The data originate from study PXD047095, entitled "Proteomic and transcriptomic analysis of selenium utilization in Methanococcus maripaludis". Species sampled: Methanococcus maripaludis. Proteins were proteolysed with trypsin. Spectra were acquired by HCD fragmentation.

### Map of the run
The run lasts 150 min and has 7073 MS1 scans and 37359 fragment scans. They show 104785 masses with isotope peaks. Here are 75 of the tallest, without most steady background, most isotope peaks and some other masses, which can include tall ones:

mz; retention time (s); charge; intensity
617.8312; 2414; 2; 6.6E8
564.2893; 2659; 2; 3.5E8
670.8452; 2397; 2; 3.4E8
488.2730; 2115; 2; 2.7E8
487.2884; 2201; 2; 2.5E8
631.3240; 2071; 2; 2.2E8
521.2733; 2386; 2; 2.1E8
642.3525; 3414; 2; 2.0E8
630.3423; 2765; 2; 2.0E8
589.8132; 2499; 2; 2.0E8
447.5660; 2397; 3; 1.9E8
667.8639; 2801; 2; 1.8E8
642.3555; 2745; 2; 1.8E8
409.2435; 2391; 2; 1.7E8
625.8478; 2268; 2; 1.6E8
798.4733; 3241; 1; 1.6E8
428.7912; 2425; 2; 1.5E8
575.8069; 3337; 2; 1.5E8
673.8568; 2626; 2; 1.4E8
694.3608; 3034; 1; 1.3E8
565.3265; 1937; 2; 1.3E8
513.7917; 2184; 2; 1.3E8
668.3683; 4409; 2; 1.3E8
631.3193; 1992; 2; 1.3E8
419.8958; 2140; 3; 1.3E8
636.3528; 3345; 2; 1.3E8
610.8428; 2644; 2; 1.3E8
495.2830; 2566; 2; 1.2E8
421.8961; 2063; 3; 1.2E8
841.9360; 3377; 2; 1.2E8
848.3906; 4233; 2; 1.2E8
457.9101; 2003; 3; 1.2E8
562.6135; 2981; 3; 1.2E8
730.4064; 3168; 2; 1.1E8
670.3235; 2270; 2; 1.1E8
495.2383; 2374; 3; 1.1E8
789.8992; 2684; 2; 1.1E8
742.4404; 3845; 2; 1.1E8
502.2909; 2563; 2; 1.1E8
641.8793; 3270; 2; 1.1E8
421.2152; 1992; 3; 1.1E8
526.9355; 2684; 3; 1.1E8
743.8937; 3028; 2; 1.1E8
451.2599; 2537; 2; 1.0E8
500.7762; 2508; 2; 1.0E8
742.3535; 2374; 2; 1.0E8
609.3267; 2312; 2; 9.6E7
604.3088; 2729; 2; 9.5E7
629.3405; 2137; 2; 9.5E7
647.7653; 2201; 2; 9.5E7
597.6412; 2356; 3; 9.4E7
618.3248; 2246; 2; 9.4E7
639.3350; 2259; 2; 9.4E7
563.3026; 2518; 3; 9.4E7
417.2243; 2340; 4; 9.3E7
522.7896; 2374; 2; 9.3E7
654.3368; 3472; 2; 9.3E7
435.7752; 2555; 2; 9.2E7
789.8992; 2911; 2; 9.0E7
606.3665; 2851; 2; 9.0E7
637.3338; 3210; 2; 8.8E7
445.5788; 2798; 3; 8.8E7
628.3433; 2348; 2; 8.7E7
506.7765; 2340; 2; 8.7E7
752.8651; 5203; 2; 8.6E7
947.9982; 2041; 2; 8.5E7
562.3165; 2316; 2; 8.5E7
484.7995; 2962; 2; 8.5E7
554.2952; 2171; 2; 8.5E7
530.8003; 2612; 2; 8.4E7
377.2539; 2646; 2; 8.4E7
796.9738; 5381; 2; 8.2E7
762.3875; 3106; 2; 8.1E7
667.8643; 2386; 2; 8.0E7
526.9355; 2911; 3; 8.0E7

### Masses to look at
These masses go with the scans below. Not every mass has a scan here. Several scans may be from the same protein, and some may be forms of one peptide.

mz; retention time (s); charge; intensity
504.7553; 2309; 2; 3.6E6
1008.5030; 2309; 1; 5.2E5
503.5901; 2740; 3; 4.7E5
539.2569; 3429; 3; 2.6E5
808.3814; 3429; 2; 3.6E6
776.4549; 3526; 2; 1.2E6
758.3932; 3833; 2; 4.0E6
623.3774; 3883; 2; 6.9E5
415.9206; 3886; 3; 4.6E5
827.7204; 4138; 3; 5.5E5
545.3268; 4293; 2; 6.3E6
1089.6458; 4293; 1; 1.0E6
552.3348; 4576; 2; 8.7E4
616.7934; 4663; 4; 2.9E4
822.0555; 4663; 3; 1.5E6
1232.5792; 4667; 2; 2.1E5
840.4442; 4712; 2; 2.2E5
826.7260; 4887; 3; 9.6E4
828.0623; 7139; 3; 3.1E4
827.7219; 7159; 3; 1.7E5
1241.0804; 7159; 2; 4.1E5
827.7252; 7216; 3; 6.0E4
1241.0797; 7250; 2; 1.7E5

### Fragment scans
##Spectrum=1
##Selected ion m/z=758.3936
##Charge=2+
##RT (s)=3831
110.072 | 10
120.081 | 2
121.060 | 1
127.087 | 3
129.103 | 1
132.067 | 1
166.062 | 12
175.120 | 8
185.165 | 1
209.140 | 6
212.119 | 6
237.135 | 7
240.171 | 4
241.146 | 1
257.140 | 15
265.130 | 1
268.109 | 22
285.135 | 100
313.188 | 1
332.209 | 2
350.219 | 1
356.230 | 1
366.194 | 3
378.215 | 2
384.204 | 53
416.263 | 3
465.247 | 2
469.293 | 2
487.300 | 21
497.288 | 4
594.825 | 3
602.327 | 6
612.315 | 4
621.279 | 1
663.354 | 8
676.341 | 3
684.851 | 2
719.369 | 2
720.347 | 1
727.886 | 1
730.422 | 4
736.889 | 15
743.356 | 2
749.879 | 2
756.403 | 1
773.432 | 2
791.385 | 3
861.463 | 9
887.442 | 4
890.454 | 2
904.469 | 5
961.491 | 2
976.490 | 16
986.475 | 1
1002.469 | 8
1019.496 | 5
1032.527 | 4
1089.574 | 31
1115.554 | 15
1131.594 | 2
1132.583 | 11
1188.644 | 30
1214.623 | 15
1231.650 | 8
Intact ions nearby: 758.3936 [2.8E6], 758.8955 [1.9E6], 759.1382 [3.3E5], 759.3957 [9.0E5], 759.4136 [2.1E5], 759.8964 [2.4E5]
Candidates:
1. FHVIDMK(cam)DGGALR (0.40)
2. FHVIDMKD(cam)GGALR (0.20)
Peak annotations, assuming the first: 110.072 immonium H | 120.081 immonium F | 175.120 y1 | 209.140 HV-CO internal | 237.135 HV internal | 257.140 a2 | 285.135 b2 | 350.219 HVI internal | 366.194 b3-H2O | 378.215 y7-H2O^2 | 384.204 b3 | 416.263 y4 | 465.247 HVID internal | 469.293 a4 | 497.288 b4 | 612.315 b5 | 676.341 y12-NH3^2 | 743.356 b6 | 749.879 parent-NH3^2 | 756.403 y7-NH3 | 773.432 y7 | 887.442 y8-NH3 | 904.469 y8 | 1002.469 y9-NH3 | 1019.496 y9 | 1115.554 y10-NH3 | 1132.583 y10 | 1214.623 y11-NH3 | 1231.650 y11

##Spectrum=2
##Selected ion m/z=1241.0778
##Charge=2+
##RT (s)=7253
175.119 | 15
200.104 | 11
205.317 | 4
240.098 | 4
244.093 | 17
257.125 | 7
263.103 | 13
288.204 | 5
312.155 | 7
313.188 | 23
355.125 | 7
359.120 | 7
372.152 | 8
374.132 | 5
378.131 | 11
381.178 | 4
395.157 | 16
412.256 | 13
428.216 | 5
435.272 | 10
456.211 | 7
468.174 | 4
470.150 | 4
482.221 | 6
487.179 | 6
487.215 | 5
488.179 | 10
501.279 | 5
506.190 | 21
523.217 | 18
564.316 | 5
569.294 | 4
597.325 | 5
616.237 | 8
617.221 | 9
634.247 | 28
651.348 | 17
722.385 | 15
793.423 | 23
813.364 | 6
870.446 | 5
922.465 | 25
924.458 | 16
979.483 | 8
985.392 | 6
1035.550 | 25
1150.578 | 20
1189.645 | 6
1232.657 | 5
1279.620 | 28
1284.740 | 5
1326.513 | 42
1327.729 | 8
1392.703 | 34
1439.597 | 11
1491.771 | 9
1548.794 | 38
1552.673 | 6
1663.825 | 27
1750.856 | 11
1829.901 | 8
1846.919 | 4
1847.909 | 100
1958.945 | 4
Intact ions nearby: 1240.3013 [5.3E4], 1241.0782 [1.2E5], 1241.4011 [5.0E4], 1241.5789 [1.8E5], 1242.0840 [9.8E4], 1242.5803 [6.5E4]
Candidates:
1. FDDQQPSN(deam)GVIEDIEAASEFLR (0.90)
Peak annotations: 175.119 y1 | 244.093 DQ internal | 257.125 QQ internal | 263.103 b2 | 288.204 y2 | 359.120 DDQ internal | 372.152 DQQ internal | 378.131 b3 | 435.272 y3 | 456.211 PSN(deam)GV internal | 487.179 DDQQ internal | 488.179 b4-H2O | 506.190 b4 | 564.316 y4 | 569.294 PSN(deam)GVI internal | 616.237 b5-H2O | 617.221 b5-NH3 | 634.247 b5 | 651.348 y5 | 722.385 y6 | 793.423 y7 | 922.465 y8 | 924.458 y17^2 | 979.483 y18-H2O^2 | 1035.550 y9 | 1150.578 y10 | 1279.620 y11 | 1392.703 y12 | 1491.771 y13 | 1548.794 y14 | 1663.825 y15 | 1750.856 y16 | 1829.901 y17-H2O | 1847.909 y17 | 1958.945 y18-NH3

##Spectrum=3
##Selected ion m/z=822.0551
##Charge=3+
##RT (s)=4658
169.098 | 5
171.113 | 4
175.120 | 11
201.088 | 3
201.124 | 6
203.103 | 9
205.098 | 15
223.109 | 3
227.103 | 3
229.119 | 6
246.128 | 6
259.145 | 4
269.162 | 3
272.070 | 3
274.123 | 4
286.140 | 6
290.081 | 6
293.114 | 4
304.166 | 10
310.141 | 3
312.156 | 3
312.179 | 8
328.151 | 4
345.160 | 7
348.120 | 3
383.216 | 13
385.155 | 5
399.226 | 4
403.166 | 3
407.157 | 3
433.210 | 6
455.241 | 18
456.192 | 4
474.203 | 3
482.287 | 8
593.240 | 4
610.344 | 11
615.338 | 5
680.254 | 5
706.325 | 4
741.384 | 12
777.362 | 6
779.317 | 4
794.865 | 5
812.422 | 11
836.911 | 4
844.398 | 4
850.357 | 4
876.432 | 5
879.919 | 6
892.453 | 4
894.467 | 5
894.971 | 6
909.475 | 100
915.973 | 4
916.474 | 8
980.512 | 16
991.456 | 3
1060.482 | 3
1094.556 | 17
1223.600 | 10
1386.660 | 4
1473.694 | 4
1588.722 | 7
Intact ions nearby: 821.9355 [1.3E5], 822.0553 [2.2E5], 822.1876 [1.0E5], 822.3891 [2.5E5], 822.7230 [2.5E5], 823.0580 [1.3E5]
Candidates:
1. FGVEC(cam)IAVDSYENAPAMQVAHR (0.99)
Peak annotations: 169.098 AP internal | 171.113 AV internal | 175.120 y1 | 201.124 VE-CO internal | 205.098 b2 | 229.119 VE internal | 246.128 C(cam)I-CO internal | 272.070 EC(cam)-H2O internal | 274.123 C(cam)I internal | 286.140 GVE internal | 290.081 EC(cam) internal | 293.114 YE internal | 304.166 b3 | 312.179 y2 | 345.160 C(cam)IA internal | 383.216 y3 | 385.155 EC(cam)I-H2O internal | 399.226 IAVD internal | 403.166 EC(cam)I internal | 407.157 YEN internal | 433.210 b4 | 455.241 y8^2 | 474.203 EC(cam)IA internal | 482.287 y4 | 593.240 b5 | 610.344 y5 | 706.325 b6 | 741.384 y6 | 777.362 b7 | 794.865 y14^2 | 812.422 y7 | 844.398 y15^2 | 876.432 b8 | 879.919 y16^2 | 892.453 y8-NH3 | 909.475 y8 | 980.512 y9 | 991.456 b9 | 1060.482 b10-H2O | 1094.556 y10 | 1223.600 y11 | 1386.660 y12 | 1473.694 y13 | 1588.722 y14

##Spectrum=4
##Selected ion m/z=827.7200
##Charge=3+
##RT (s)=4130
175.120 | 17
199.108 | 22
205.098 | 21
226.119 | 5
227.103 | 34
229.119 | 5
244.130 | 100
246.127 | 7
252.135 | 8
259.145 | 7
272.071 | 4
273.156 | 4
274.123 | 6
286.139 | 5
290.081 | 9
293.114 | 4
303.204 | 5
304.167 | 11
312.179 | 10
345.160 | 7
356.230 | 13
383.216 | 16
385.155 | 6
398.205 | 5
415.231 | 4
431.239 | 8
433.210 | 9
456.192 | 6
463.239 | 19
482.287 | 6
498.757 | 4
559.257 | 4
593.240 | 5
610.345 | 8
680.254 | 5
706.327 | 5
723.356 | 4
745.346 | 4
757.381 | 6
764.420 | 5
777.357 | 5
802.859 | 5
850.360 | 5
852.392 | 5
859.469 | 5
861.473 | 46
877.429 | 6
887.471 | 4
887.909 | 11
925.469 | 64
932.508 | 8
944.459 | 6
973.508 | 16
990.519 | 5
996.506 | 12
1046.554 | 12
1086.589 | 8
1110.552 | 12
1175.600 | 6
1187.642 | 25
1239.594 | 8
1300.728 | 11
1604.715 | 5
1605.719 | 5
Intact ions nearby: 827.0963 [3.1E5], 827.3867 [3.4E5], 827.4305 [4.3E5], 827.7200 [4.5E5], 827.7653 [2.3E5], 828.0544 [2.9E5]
Candidates:
1. FGVEC(cam)IAVDSYENAPAM(ox)QVAHR picked at isotope +1 (0.99)
Peak annotations: 175.120 y1 | 205.098 b2 | 286.139 GVE internal | 304.167 b3 | 312.179 y2 | 345.160 C(cam)IA internal | 383.216 y3 | 431.239 y8-CH4SO^2 | 433.210 b4 | 463.239 y8^2 | 482.287 y4 | 498.757 y9^2 | 593.240 b5 | 610.345 y5 | 706.327 b6 | 745.346 y13^2 | 757.381 y6 | 764.420 y7-CH4SO | 777.357 b7 | 802.859 y14^2 | 852.392 y15^2 | 861.473 y8-CH4SO | 887.909 y16^2 | 925.469 y8 | 932.508 y9-CH4SO | 944.459 y17^2 | 996.506 y9 | 1046.554 y10-CH4SO | 1110.552 y10 | 1175.600 y11-CH4SO | 1239.594 y11 | 1604.715 y14 | 1605.719 y14+i

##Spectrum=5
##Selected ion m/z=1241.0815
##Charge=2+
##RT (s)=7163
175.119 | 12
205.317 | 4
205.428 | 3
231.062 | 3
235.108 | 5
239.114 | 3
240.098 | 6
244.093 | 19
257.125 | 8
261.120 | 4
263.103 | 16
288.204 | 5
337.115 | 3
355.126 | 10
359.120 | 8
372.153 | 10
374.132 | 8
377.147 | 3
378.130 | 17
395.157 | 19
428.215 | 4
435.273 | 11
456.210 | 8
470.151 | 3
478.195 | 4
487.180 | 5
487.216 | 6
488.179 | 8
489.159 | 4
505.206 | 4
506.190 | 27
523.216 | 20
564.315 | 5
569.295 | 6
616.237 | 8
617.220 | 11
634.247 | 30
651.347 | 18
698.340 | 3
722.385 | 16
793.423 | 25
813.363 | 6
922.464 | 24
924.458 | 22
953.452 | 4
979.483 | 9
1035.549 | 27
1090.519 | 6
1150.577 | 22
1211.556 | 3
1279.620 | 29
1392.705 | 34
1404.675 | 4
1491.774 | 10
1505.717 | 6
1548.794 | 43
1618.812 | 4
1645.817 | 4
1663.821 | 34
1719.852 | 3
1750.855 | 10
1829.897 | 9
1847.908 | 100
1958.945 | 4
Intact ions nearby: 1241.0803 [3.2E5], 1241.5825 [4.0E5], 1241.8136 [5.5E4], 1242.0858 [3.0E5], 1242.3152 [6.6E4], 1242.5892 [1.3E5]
Same precursor as scan 2, but 2 min earlier. Recurring here: scan 2's y11, y12, y13, y14, y15, y16, y17 and y17^2.
Candidates:
1. FDDQQPSN(deam)GVIEDIEAASEFLR (0.99)
Peak annotations: 175.119 y1 | 231.062 DD internal | 235.108 a2 | 244.093 DQ internal | 257.125 QQ internal | 263.103 b2 | 288.204 y2 | 359.120 DDQ internal | 372.153 DQQ internal | 378.130 b3 | 435.273 y3 | 456.210 PSN(deam)GV internal | 478.195 a4 | 487.180 DDQQ internal | 488.179 b4-H2O | 489.159 b4-NH3 | 506.190 b4 | 564.315 y4 | 569.295 PSN(deam)GVI internal | 616.237 b5-H2O | 617.220 b5-NH3 | 634.247 b5 | 651.347 y5 | 722.385 y6 | 793.423 y7 | 922.464 y8 | 924.458 y17^2 | 979.483 y18-H2O^2 | 1035.549 y9 | 1150.577 y10 | 1279.620 y11 | 1392.705 y12 | 1491.774 y13 | 1548.794 y14 | 1645.817 y15-H2O | 1663.821 y15 | 1750.855 y16 | 1829.897 y17-H2O | 1847.908 y17 | 1958.945 y18-NH3

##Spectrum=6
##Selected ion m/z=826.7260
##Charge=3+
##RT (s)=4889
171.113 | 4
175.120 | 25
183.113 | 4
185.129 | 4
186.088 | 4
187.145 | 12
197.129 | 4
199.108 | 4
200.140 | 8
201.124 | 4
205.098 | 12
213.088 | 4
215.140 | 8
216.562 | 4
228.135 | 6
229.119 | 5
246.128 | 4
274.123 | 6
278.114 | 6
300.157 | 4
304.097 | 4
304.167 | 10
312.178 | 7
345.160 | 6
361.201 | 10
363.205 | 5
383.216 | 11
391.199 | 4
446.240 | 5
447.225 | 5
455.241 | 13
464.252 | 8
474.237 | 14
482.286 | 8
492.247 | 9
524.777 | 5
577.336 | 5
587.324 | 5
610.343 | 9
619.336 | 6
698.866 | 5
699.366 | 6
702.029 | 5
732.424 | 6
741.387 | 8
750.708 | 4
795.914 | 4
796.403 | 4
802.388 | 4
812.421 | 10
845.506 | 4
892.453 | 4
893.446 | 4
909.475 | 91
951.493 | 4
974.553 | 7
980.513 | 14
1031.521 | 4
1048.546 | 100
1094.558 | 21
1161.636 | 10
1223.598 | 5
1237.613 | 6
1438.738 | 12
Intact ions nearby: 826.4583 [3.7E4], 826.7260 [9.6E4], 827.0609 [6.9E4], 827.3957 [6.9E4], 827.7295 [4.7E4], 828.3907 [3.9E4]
Relative to scan 3, this peptide measures about 14.01 Da heavier. Recurring here: that scan's y5, y6, y7, y8, y8^2, y9, y10 and y11. Moved by the same mass: scan 3's b4 to 447.225.
Candidates:
1. FGVE(me)C(cam)IAVDSYENAPAMQVAHR (0.80)
2. FGVEC(cam)IAVDSYE(me)NAPAMQVAHR (0.05)
Peak annotations, assuming the first: 171.113 AV internal | 175.120 y1 | 185.129 IA internal | 186.088 NA internal | 200.140 QV-CO internal | 205.098 b2 | 228.135 QV internal | 246.128 C(cam)I-CO internal | 274.123 C(cam)I internal | 300.157 GVE(me) internal | 304.097 E(me)C(cam) internal | 304.167 b3 | 312.178 y2 | 345.160 C(cam)IA internal | 383.216 y3 | 447.225 b4 | 455.241 y8^2 | 482.286 y4 | 610.343 y5 | 741.387 y6 | 812.421 y7 | 892.453 y8-NH3 | 909.475 y8 | 980.513 y9 | 1094.558 y10 | 1223.598 y11

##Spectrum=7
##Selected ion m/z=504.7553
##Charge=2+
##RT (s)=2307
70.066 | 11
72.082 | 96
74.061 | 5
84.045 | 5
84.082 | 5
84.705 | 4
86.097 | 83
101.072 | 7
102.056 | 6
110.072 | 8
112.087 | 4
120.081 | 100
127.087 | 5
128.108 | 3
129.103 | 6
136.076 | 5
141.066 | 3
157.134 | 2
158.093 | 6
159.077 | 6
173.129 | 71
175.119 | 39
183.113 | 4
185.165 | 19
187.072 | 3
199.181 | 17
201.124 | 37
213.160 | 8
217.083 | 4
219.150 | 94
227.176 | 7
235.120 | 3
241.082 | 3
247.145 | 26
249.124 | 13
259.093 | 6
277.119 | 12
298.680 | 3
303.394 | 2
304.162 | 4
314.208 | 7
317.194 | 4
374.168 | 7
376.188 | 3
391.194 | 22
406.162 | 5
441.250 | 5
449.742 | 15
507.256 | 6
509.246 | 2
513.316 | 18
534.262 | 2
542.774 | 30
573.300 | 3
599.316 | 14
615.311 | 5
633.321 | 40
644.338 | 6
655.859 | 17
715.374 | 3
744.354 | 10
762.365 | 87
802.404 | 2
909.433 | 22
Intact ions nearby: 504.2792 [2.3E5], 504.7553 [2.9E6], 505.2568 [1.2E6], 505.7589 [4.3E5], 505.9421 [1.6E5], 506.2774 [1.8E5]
Candidates:
1. VFEEISER (0.99)
Peak annotations: 72.082 immonium V | 84.045 immonium E-H2O | 86.097 immonium L/I | 102.056 immonium E | 112.087 immonium R-NH3 | 120.081 immonium F | 158.093 y1-NH3 | 173.129 IS-CO internal | 175.119 y1 | 183.113 IS-H2O internal | 201.124 IS internal | 217.083 SE internal | 219.150 a2 | 241.082 EE-H2O internal | 247.145 b2 | 249.124 FE-CO internal | 259.093 EE internal | 277.119 FE internal | 304.162 y2 | 374.168 y3-NH3 | 376.188 b3 | 391.194 y3 | 406.162 FEE internal | 615.311 y5-H2O | 633.321 y5 | 744.354 y6-H2O | 762.365 y6 | 909.433 y7

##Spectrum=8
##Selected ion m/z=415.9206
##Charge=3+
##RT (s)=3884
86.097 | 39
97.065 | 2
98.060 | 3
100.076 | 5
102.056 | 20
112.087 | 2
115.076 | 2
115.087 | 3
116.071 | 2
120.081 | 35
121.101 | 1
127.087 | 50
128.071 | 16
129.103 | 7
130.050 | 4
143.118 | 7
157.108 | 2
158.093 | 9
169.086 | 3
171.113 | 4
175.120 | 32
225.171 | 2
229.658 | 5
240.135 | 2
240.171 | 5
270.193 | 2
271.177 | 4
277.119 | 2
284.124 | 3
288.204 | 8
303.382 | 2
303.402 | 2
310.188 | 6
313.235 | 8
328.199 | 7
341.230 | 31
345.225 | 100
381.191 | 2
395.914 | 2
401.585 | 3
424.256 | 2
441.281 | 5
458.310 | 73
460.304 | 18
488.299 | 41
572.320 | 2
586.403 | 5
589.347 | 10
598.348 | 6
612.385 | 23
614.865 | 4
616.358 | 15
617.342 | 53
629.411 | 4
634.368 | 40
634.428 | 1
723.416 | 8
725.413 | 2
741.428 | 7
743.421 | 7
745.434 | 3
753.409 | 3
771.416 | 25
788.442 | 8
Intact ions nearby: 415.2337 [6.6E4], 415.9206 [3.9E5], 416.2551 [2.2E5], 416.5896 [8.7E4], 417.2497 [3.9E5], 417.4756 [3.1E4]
Candidates:
1. RLAFEK(carb)LGLR (0.90)
Peak annotations: 86.097 immonium L/I | 102.056 immonium E | 112.087 immonium R-NH3 | 120.081 immonium F | 127.087 b2-NH3^2 | 143.118 LG-CO internal | 157.108 y1-H2O | 158.093 y1-NH3 | 171.113 LG internal | 175.120 y1 | 229.658 y4^2 | 270.193 b2 | 271.177 y2-NH3 | 277.119 FE internal | 288.204 y2 | 313.235 a3 | 328.199 y3-NH3 | 341.230 b3 | 345.225 y3 | 441.281 y4-NH3 | 458.310 y4 | 460.304 a4 | 488.299 b4 | 589.347 a5 | 612.385 y5-NH3 | 617.342 b5 | 629.411 y5 | 741.428 y6-NH3 | 771.416 b6-NH3 | 788.442 b6

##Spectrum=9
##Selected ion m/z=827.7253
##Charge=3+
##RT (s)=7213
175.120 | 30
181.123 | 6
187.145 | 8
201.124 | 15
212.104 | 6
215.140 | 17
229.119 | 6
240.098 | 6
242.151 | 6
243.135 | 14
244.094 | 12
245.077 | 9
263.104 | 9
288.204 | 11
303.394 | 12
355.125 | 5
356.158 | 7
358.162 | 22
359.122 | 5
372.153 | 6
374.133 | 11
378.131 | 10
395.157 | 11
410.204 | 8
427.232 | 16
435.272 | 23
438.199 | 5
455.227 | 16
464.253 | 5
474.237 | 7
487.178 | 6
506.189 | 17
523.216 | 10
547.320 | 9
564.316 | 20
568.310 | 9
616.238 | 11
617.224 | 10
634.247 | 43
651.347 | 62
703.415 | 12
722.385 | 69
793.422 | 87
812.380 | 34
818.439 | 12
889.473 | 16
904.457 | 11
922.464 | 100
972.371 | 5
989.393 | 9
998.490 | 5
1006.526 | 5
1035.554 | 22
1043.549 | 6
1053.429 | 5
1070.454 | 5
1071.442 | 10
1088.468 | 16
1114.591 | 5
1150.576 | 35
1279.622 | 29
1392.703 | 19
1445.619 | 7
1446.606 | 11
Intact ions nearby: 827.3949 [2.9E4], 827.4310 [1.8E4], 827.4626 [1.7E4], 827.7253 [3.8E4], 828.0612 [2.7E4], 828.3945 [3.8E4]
Candidates:
1. FDDQQPSNGVIEDIEAASEFLR picked at isotope +1 (0.99)
Peak annotations: 175.120 y1 | 201.124 DI-CO internal | 215.140 IE-CO internal | 229.119 DI internal | 243.135 IE internal | 244.094 DQ internal | 245.077 ED internal | 263.104 b2 | 288.204 y2 | 356.158 PSNG internal | 358.162 IED internal | 359.122 DDQ internal | 372.153 DQQ internal | 378.131 b3 | 435.272 y3 | 455.227 PSNGV internal | 487.178 DDQQ internal | 506.189 b4 | 564.316 y4 | 568.310 PSNGVI internal | 616.238 b5-H2O | 617.224 b5-NH3 | 634.247 b5 | 651.347 y5 | 722.385 y6 | 793.422 y7 | 904.457 y8-H2O | 922.464 y8 | 972.371 b9-NH3 | 989.393 b9 | 1035.554 y9 | 1070.454 b10-H2O | 1071.442 b10-NH3 | 1088.468 b10 | 1150.576 y10 | 1279.622 y11 | 1392.703 y12 | 1445.619 b13

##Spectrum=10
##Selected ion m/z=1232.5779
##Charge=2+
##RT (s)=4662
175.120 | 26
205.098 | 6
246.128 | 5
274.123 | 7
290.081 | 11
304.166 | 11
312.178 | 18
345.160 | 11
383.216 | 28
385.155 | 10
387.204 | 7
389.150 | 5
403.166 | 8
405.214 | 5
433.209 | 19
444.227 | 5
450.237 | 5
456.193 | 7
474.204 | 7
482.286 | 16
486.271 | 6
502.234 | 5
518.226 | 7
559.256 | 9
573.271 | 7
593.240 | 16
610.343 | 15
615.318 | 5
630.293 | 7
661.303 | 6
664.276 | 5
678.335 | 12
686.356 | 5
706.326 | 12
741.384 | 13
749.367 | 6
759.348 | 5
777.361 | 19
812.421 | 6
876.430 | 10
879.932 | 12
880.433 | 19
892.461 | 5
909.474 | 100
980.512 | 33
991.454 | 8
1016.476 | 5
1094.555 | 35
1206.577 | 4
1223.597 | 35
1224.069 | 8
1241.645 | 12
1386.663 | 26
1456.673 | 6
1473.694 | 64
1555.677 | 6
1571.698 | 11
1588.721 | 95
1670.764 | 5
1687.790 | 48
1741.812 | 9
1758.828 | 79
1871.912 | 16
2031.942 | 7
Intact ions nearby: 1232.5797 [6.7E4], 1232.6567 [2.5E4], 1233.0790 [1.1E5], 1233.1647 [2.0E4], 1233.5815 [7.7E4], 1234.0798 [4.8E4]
Same neutral mass as scan 3, in a different charge state and at about the same time. Shared peaks include that scan's y7, y8, y9, y10, y11, y12, y13 and y14.
Candidates:
1. FGVEC(cam)IAVDSYENAPAMQVAHR (0.99)
Peak annotations: 175.120 y1 | 205.098 b2 | 246.128 C(cam)I-CO internal | 274.123 C(cam)I internal | 290.081 EC(cam) internal | 304.166 b3 | 312.178 y2 | 345.160 C(cam)IA internal | 383.216 y3 | 385.155 EC(cam)I-H2O internal | 389.150 VEC(cam) internal | 403.166 EC(cam)I internal | 405.214 a4 | 433.209 b4 | 444.227 C(cam)IAV internal | 474.204 EC(cam)IA internal | 482.286 y4 | 502.234 VEC(cam)I internal | 593.240 b5 | 610.343 y5 | 706.326 b6 | 741.384 y6 | 749.367 a7 | 759.348 b7-H2O | 777.361 b7 | 812.421 y7 | 876.430 b8 | 909.474 y8 | 980.512 y9 | 991.454 b9 | 1016.476 y18^2 | 1094.555 y10 | 1206.577 y11-NH3 | 1223.597 y11 | 1224.069 parent-NH3^2 | 1386.663 y12 | 1456.673 y13-NH3 | 1473.694 y13 | 1555.677 b14 | 1571.698 y14-NH3 | 1588.721 y14 | 1670.764 y15-NH3 | 1687.790 y15 | 1741.812 y16-NH3 | 1758.828 y16 | 1871.912 y17 | 2031.942 y18

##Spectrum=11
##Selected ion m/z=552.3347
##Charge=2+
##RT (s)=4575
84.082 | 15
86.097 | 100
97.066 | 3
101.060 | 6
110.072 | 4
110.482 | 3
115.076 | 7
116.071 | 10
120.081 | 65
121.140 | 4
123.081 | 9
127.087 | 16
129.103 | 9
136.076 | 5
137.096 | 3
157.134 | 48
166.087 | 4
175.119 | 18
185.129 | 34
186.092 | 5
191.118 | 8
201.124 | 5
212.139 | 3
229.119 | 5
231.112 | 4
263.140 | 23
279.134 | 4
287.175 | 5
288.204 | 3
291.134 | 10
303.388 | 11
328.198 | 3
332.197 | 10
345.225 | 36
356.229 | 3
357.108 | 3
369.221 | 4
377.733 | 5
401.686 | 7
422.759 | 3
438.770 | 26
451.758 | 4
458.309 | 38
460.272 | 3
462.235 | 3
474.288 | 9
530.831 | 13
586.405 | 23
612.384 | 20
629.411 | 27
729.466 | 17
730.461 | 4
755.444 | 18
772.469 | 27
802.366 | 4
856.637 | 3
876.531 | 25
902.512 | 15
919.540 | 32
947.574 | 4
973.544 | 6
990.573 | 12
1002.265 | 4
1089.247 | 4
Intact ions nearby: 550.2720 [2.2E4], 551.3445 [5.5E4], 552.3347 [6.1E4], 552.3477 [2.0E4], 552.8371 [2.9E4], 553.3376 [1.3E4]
Relative to scan 8, this peptide measures about 142.09 Da lighter. Recurring here: scan 8's y1, y2, y3 and y4.
Candidates:
1. LAFE(cam)KLGLR (0.75)
Peak annotations: 84.082 immonium K-NH3 | 86.097 immonium L/I | 120.081 immonium F | 157.134 a2 | 175.119 y1 | 185.129 b2 | 288.204 y2 | 328.198 y3-NH3 | 332.197 b3 | 345.225 y3 | 377.733 y6-H2O^2 | 451.758 y7-NH3^2 | 458.309 y4 | 460.272 y7^2 | 462.235 FE(cam)K internal | 586.405 y5 | 755.444 y6-NH3 | 772.469 y6 | 902.512 y7-NH3 | 919.540 y7 | 973.544 y8-NH3 | 990.573 y8

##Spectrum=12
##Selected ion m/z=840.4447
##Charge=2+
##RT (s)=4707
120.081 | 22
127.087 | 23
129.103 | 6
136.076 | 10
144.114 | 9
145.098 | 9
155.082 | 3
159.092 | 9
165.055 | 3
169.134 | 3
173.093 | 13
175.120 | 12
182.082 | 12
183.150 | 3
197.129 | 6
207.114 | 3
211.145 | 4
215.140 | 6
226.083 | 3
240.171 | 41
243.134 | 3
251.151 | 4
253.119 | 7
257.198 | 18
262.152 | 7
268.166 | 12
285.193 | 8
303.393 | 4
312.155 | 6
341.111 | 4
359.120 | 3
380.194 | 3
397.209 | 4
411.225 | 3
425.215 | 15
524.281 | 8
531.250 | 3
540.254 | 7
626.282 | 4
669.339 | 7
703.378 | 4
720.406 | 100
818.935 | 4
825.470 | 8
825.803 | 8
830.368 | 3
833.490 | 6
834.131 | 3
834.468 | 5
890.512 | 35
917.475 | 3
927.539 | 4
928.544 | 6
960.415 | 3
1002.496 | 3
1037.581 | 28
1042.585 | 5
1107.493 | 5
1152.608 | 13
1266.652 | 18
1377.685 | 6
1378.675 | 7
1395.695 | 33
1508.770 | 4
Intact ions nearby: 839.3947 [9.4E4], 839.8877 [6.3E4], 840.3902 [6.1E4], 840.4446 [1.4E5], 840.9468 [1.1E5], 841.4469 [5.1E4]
Candidates:
1. K(carb)IENDFGIPVVYSR (0.85)
Peak annotations: 120.081 immonium F | 136.076 immonium Y | 144.114 a1 | 169.134 PV-CO internal | 175.120 y1 | 183.150 IP-CO internal | 197.129 PV internal | 211.145 IP internal | 215.140 IE-CO internal | 243.134 IE internal | 257.198 a2 | 262.152 y2 | 268.166 b2-NH3 | 285.193 b2 | 341.111 END-H2O internal | 359.120 END internal | 397.209 b3-NH3 | 425.215 y3 | 524.281 y4 | 626.282 b5-NH3 | 703.378 y6-NH3 | 720.406 y6 | 830.368 b7-NH3 | 833.490 y7 | 890.512 y8 | 1037.581 y9 | 1152.608 y10 | 1266.652 y11 | 1377.685 y12-H2O | 1378.675 y12-NH3 | 1395.695 y12 | 1508.770 y13

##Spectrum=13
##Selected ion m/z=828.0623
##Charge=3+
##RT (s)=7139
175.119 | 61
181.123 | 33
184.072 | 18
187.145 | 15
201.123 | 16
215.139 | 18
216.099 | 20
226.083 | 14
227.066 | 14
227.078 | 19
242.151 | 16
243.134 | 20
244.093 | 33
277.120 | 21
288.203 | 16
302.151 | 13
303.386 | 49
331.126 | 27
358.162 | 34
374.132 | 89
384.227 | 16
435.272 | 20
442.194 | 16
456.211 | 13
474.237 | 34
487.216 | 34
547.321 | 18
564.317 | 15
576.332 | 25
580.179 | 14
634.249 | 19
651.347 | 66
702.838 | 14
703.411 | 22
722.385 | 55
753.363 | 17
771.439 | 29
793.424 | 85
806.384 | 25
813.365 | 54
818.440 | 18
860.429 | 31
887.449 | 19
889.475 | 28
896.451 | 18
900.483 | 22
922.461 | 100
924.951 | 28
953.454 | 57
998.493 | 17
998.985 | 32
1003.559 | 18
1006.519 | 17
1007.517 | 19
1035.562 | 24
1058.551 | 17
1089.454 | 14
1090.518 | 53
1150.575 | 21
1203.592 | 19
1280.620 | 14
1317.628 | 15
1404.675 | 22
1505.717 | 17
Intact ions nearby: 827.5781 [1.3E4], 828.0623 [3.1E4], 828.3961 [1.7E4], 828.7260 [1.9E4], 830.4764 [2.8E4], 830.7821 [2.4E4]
Candidates:
1. FDDQQPSNGVIEDIEAASEFLR picked at isotope +2 (0.85)
2. FDDQQPSN(deam)GVIEDIEAASEFLR picked at isotope +1 (0.15)
Peak annotations, assuming the first: 175.119 y1 | 288.203 y2 | 358.162 IED internal | 384.227 NGVI internal | 435.272 y3 | 564.317 y4 | 634.249 b5 | 651.347 y5 | 722.385 y6 | 793.424 y7 | 922.461 y8 | 1150.575 y10

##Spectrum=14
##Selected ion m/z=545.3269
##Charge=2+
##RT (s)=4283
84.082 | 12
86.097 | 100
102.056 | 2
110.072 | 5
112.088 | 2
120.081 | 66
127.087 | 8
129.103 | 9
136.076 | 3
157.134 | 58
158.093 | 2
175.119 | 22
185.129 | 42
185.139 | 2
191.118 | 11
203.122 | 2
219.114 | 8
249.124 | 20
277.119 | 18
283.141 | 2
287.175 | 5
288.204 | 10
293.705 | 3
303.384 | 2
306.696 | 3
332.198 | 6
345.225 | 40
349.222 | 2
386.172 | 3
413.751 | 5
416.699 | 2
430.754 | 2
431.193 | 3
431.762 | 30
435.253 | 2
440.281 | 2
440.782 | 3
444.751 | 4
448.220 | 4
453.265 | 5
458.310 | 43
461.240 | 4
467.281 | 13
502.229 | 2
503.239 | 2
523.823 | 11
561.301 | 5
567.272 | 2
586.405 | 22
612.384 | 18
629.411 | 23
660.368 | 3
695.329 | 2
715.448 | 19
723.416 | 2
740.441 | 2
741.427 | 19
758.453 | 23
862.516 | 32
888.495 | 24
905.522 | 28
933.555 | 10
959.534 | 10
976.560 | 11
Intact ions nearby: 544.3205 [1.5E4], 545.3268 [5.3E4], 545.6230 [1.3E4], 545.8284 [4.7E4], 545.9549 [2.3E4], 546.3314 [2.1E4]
Against scan 8, this peptide measures about 156.10 Da lighter. Shared peaks include scan 8's y1, y2, y3, y4 and y5. Shifted by that mass: that scan's b3 to 185.129 (b2 here), b4 to 332.198 (b3 here), b5 to 461.240 (b4 here).
Candidates:
1. LAFEK(carb)LGLR (0.90)
Peak annotations: 86.097 immonium L/I | 102.056 immonium E | 112.088 immonium R-NH3 | 120.081 immonium F | 157.134 a2 | 158.093 y1-NH3 | 175.119 y1 | 185.129 b2 | 191.118 AF-CO internal | 219.114 AF internal | 249.124 FE-CO internal | 277.119 FE internal | 288.204 y2 | 306.696 y5-NH3^2 | 332.198 b3 | 345.225 y3 | 444.751 y7-NH3^2 | 448.220 FEK(carb) internal | 453.265 y7^2 | 458.310 y4 | 461.240 b4 | 561.301 FEK(carb)L internal | 612.384 y5-NH3 | 629.411 y5 | 740.441 y6-H2O | 741.427 y6-NH3 | 758.453 y6 | 888.495 y7-NH3 | 905.522 y7 | 959.534 y8-NH3 | 976.560 y8

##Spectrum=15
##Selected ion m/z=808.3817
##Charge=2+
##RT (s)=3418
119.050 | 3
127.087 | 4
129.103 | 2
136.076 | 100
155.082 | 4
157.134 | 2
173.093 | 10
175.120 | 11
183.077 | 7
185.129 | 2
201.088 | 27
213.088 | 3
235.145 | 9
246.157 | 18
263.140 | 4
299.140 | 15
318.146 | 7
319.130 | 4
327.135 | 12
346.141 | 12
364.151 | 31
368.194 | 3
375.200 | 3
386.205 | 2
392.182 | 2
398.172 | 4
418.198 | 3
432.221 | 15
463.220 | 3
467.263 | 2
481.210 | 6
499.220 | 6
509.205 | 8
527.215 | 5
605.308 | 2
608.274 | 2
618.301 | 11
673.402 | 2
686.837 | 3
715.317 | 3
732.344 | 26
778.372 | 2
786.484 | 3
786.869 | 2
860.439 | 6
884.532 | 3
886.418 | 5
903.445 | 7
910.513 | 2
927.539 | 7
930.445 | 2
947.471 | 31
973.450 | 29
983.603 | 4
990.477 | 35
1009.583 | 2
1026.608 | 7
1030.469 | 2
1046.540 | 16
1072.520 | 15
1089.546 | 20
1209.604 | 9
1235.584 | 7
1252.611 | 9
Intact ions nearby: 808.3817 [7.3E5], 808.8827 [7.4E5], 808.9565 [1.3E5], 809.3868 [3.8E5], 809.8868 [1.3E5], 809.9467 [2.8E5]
Candidates:
1. EAYYVSK(carb)NWGEAR (0.90)
Peak annotations: 136.076 immonium Y | 173.093 a2 | 175.120 y1 | 183.077 b2-H2O | 201.088 b2 | 235.145 YV-CO internal | 246.157 y2 | 263.140 YV internal | 299.140 YY-CO internal | 327.135 YY internal | 346.141 b3-H2O | 364.151 b3 | 375.200 y3 | 398.172 AYY internal | 432.221 y4 | 499.220 a4 | 509.205 b4-H2O | 527.215 b4 | 608.274 b5-H2O | 618.301 y5 | 715.317 y6-NH3 | 732.344 y6 | 886.418 y7-NH3 | 903.445 y7 | 973.450 y8-NH3 | 990.477 y8 | 1072.520 y9-NH3 | 1089.546 y9 | 1235.584 y10-NH3 | 1252.611 y10

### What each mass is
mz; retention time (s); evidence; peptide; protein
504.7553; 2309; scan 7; VFEEISER; tRNA(Ile)-lysidine synthase TilS/MesJ (A0A7J9RYM9)
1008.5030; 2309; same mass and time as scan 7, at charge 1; VFEEISER; tRNA(Ile)-lysidine synthase TilS/MesJ (A0A7J9RYM9)
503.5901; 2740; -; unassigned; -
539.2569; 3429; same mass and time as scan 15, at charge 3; EAYYVSK(carb)NWGEAR; top6A
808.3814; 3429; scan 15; EAYYVSK(carb)NWGEAR; top6A
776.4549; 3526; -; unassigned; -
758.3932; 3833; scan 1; FHVIDMK(cam)DGGALR (only a guess); purT, if the peptide is right
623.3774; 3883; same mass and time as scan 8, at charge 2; RLAFEK(carb)LGLR; purT
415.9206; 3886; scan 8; RLAFEK(carb)LGLR; purT
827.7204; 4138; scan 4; FGVEC(cam)IAVDSYENAPAM(ox)QVAHR picked at isotope +1; purT
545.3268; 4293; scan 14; LAFEK(carb)LGLR; purT
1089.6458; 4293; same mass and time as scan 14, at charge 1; LAFEK(carb)LGLR; purT
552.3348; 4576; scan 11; LAFE(cam)KLGLR (uncertain); purT, if the peptide is right
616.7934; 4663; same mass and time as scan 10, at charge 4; FGVEC(cam)IAVDSYENAPAMQVAHR; purT
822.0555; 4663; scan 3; FGVEC(cam)IAVDSYENAPAMQVAHR; purT
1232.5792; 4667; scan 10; FGVEC(cam)IAVDSYENAPAMQVAHR; purT
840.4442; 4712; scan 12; K(carb)IENDFGIPVVYSR; tRNA(Ile)-lysidine synthase TilS/MesJ (A0A7J9RYM9)
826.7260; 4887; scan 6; FGVE(me)C(cam)IAVDSYENAPAMQVAHR (site uncertain); purT
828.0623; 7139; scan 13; FDDQQPSNGVIEDIEAASEFLR picked at isotope +2; top6A
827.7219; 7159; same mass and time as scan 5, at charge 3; FDDQQPSN(deam)GVIEDIEAASEFLR; top6A
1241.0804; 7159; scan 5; FDDQQPSN(deam)GVIEDIEAASEFLR; top6A
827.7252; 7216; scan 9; FDDQQPSNGVIEDIEAASEFLR picked at isotope +1; top6A
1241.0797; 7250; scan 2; FDDQQPSN(deam)GVIEDIEAASEFLR; top6A

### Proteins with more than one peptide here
- Scans 2, 5, 9, 13 and 15: 2 peptides of Type 2 DNA topoisomerase 6 subunit A (top6A, A0A2L1CC42). These scans cover residues 138-172 of its 408 residues.
- Scans 3, 4, 6, 8, 10 and 14: 3 peptides of Formate-dependent phosphoribosylglycinamide formyltransferase (purT, A6VIB2). These scans cover residues 32-53 and 117-126 of its 388 residues. Scans 1 and 11 may belong here too.
- Scans 7 and 12: 2 peptides of tRNA(Ile)-lysidine synthase TilS/MesJ (HNP86_000374, A0A7J9RYM9). These scans cover residues 40-61 of its 324 residues.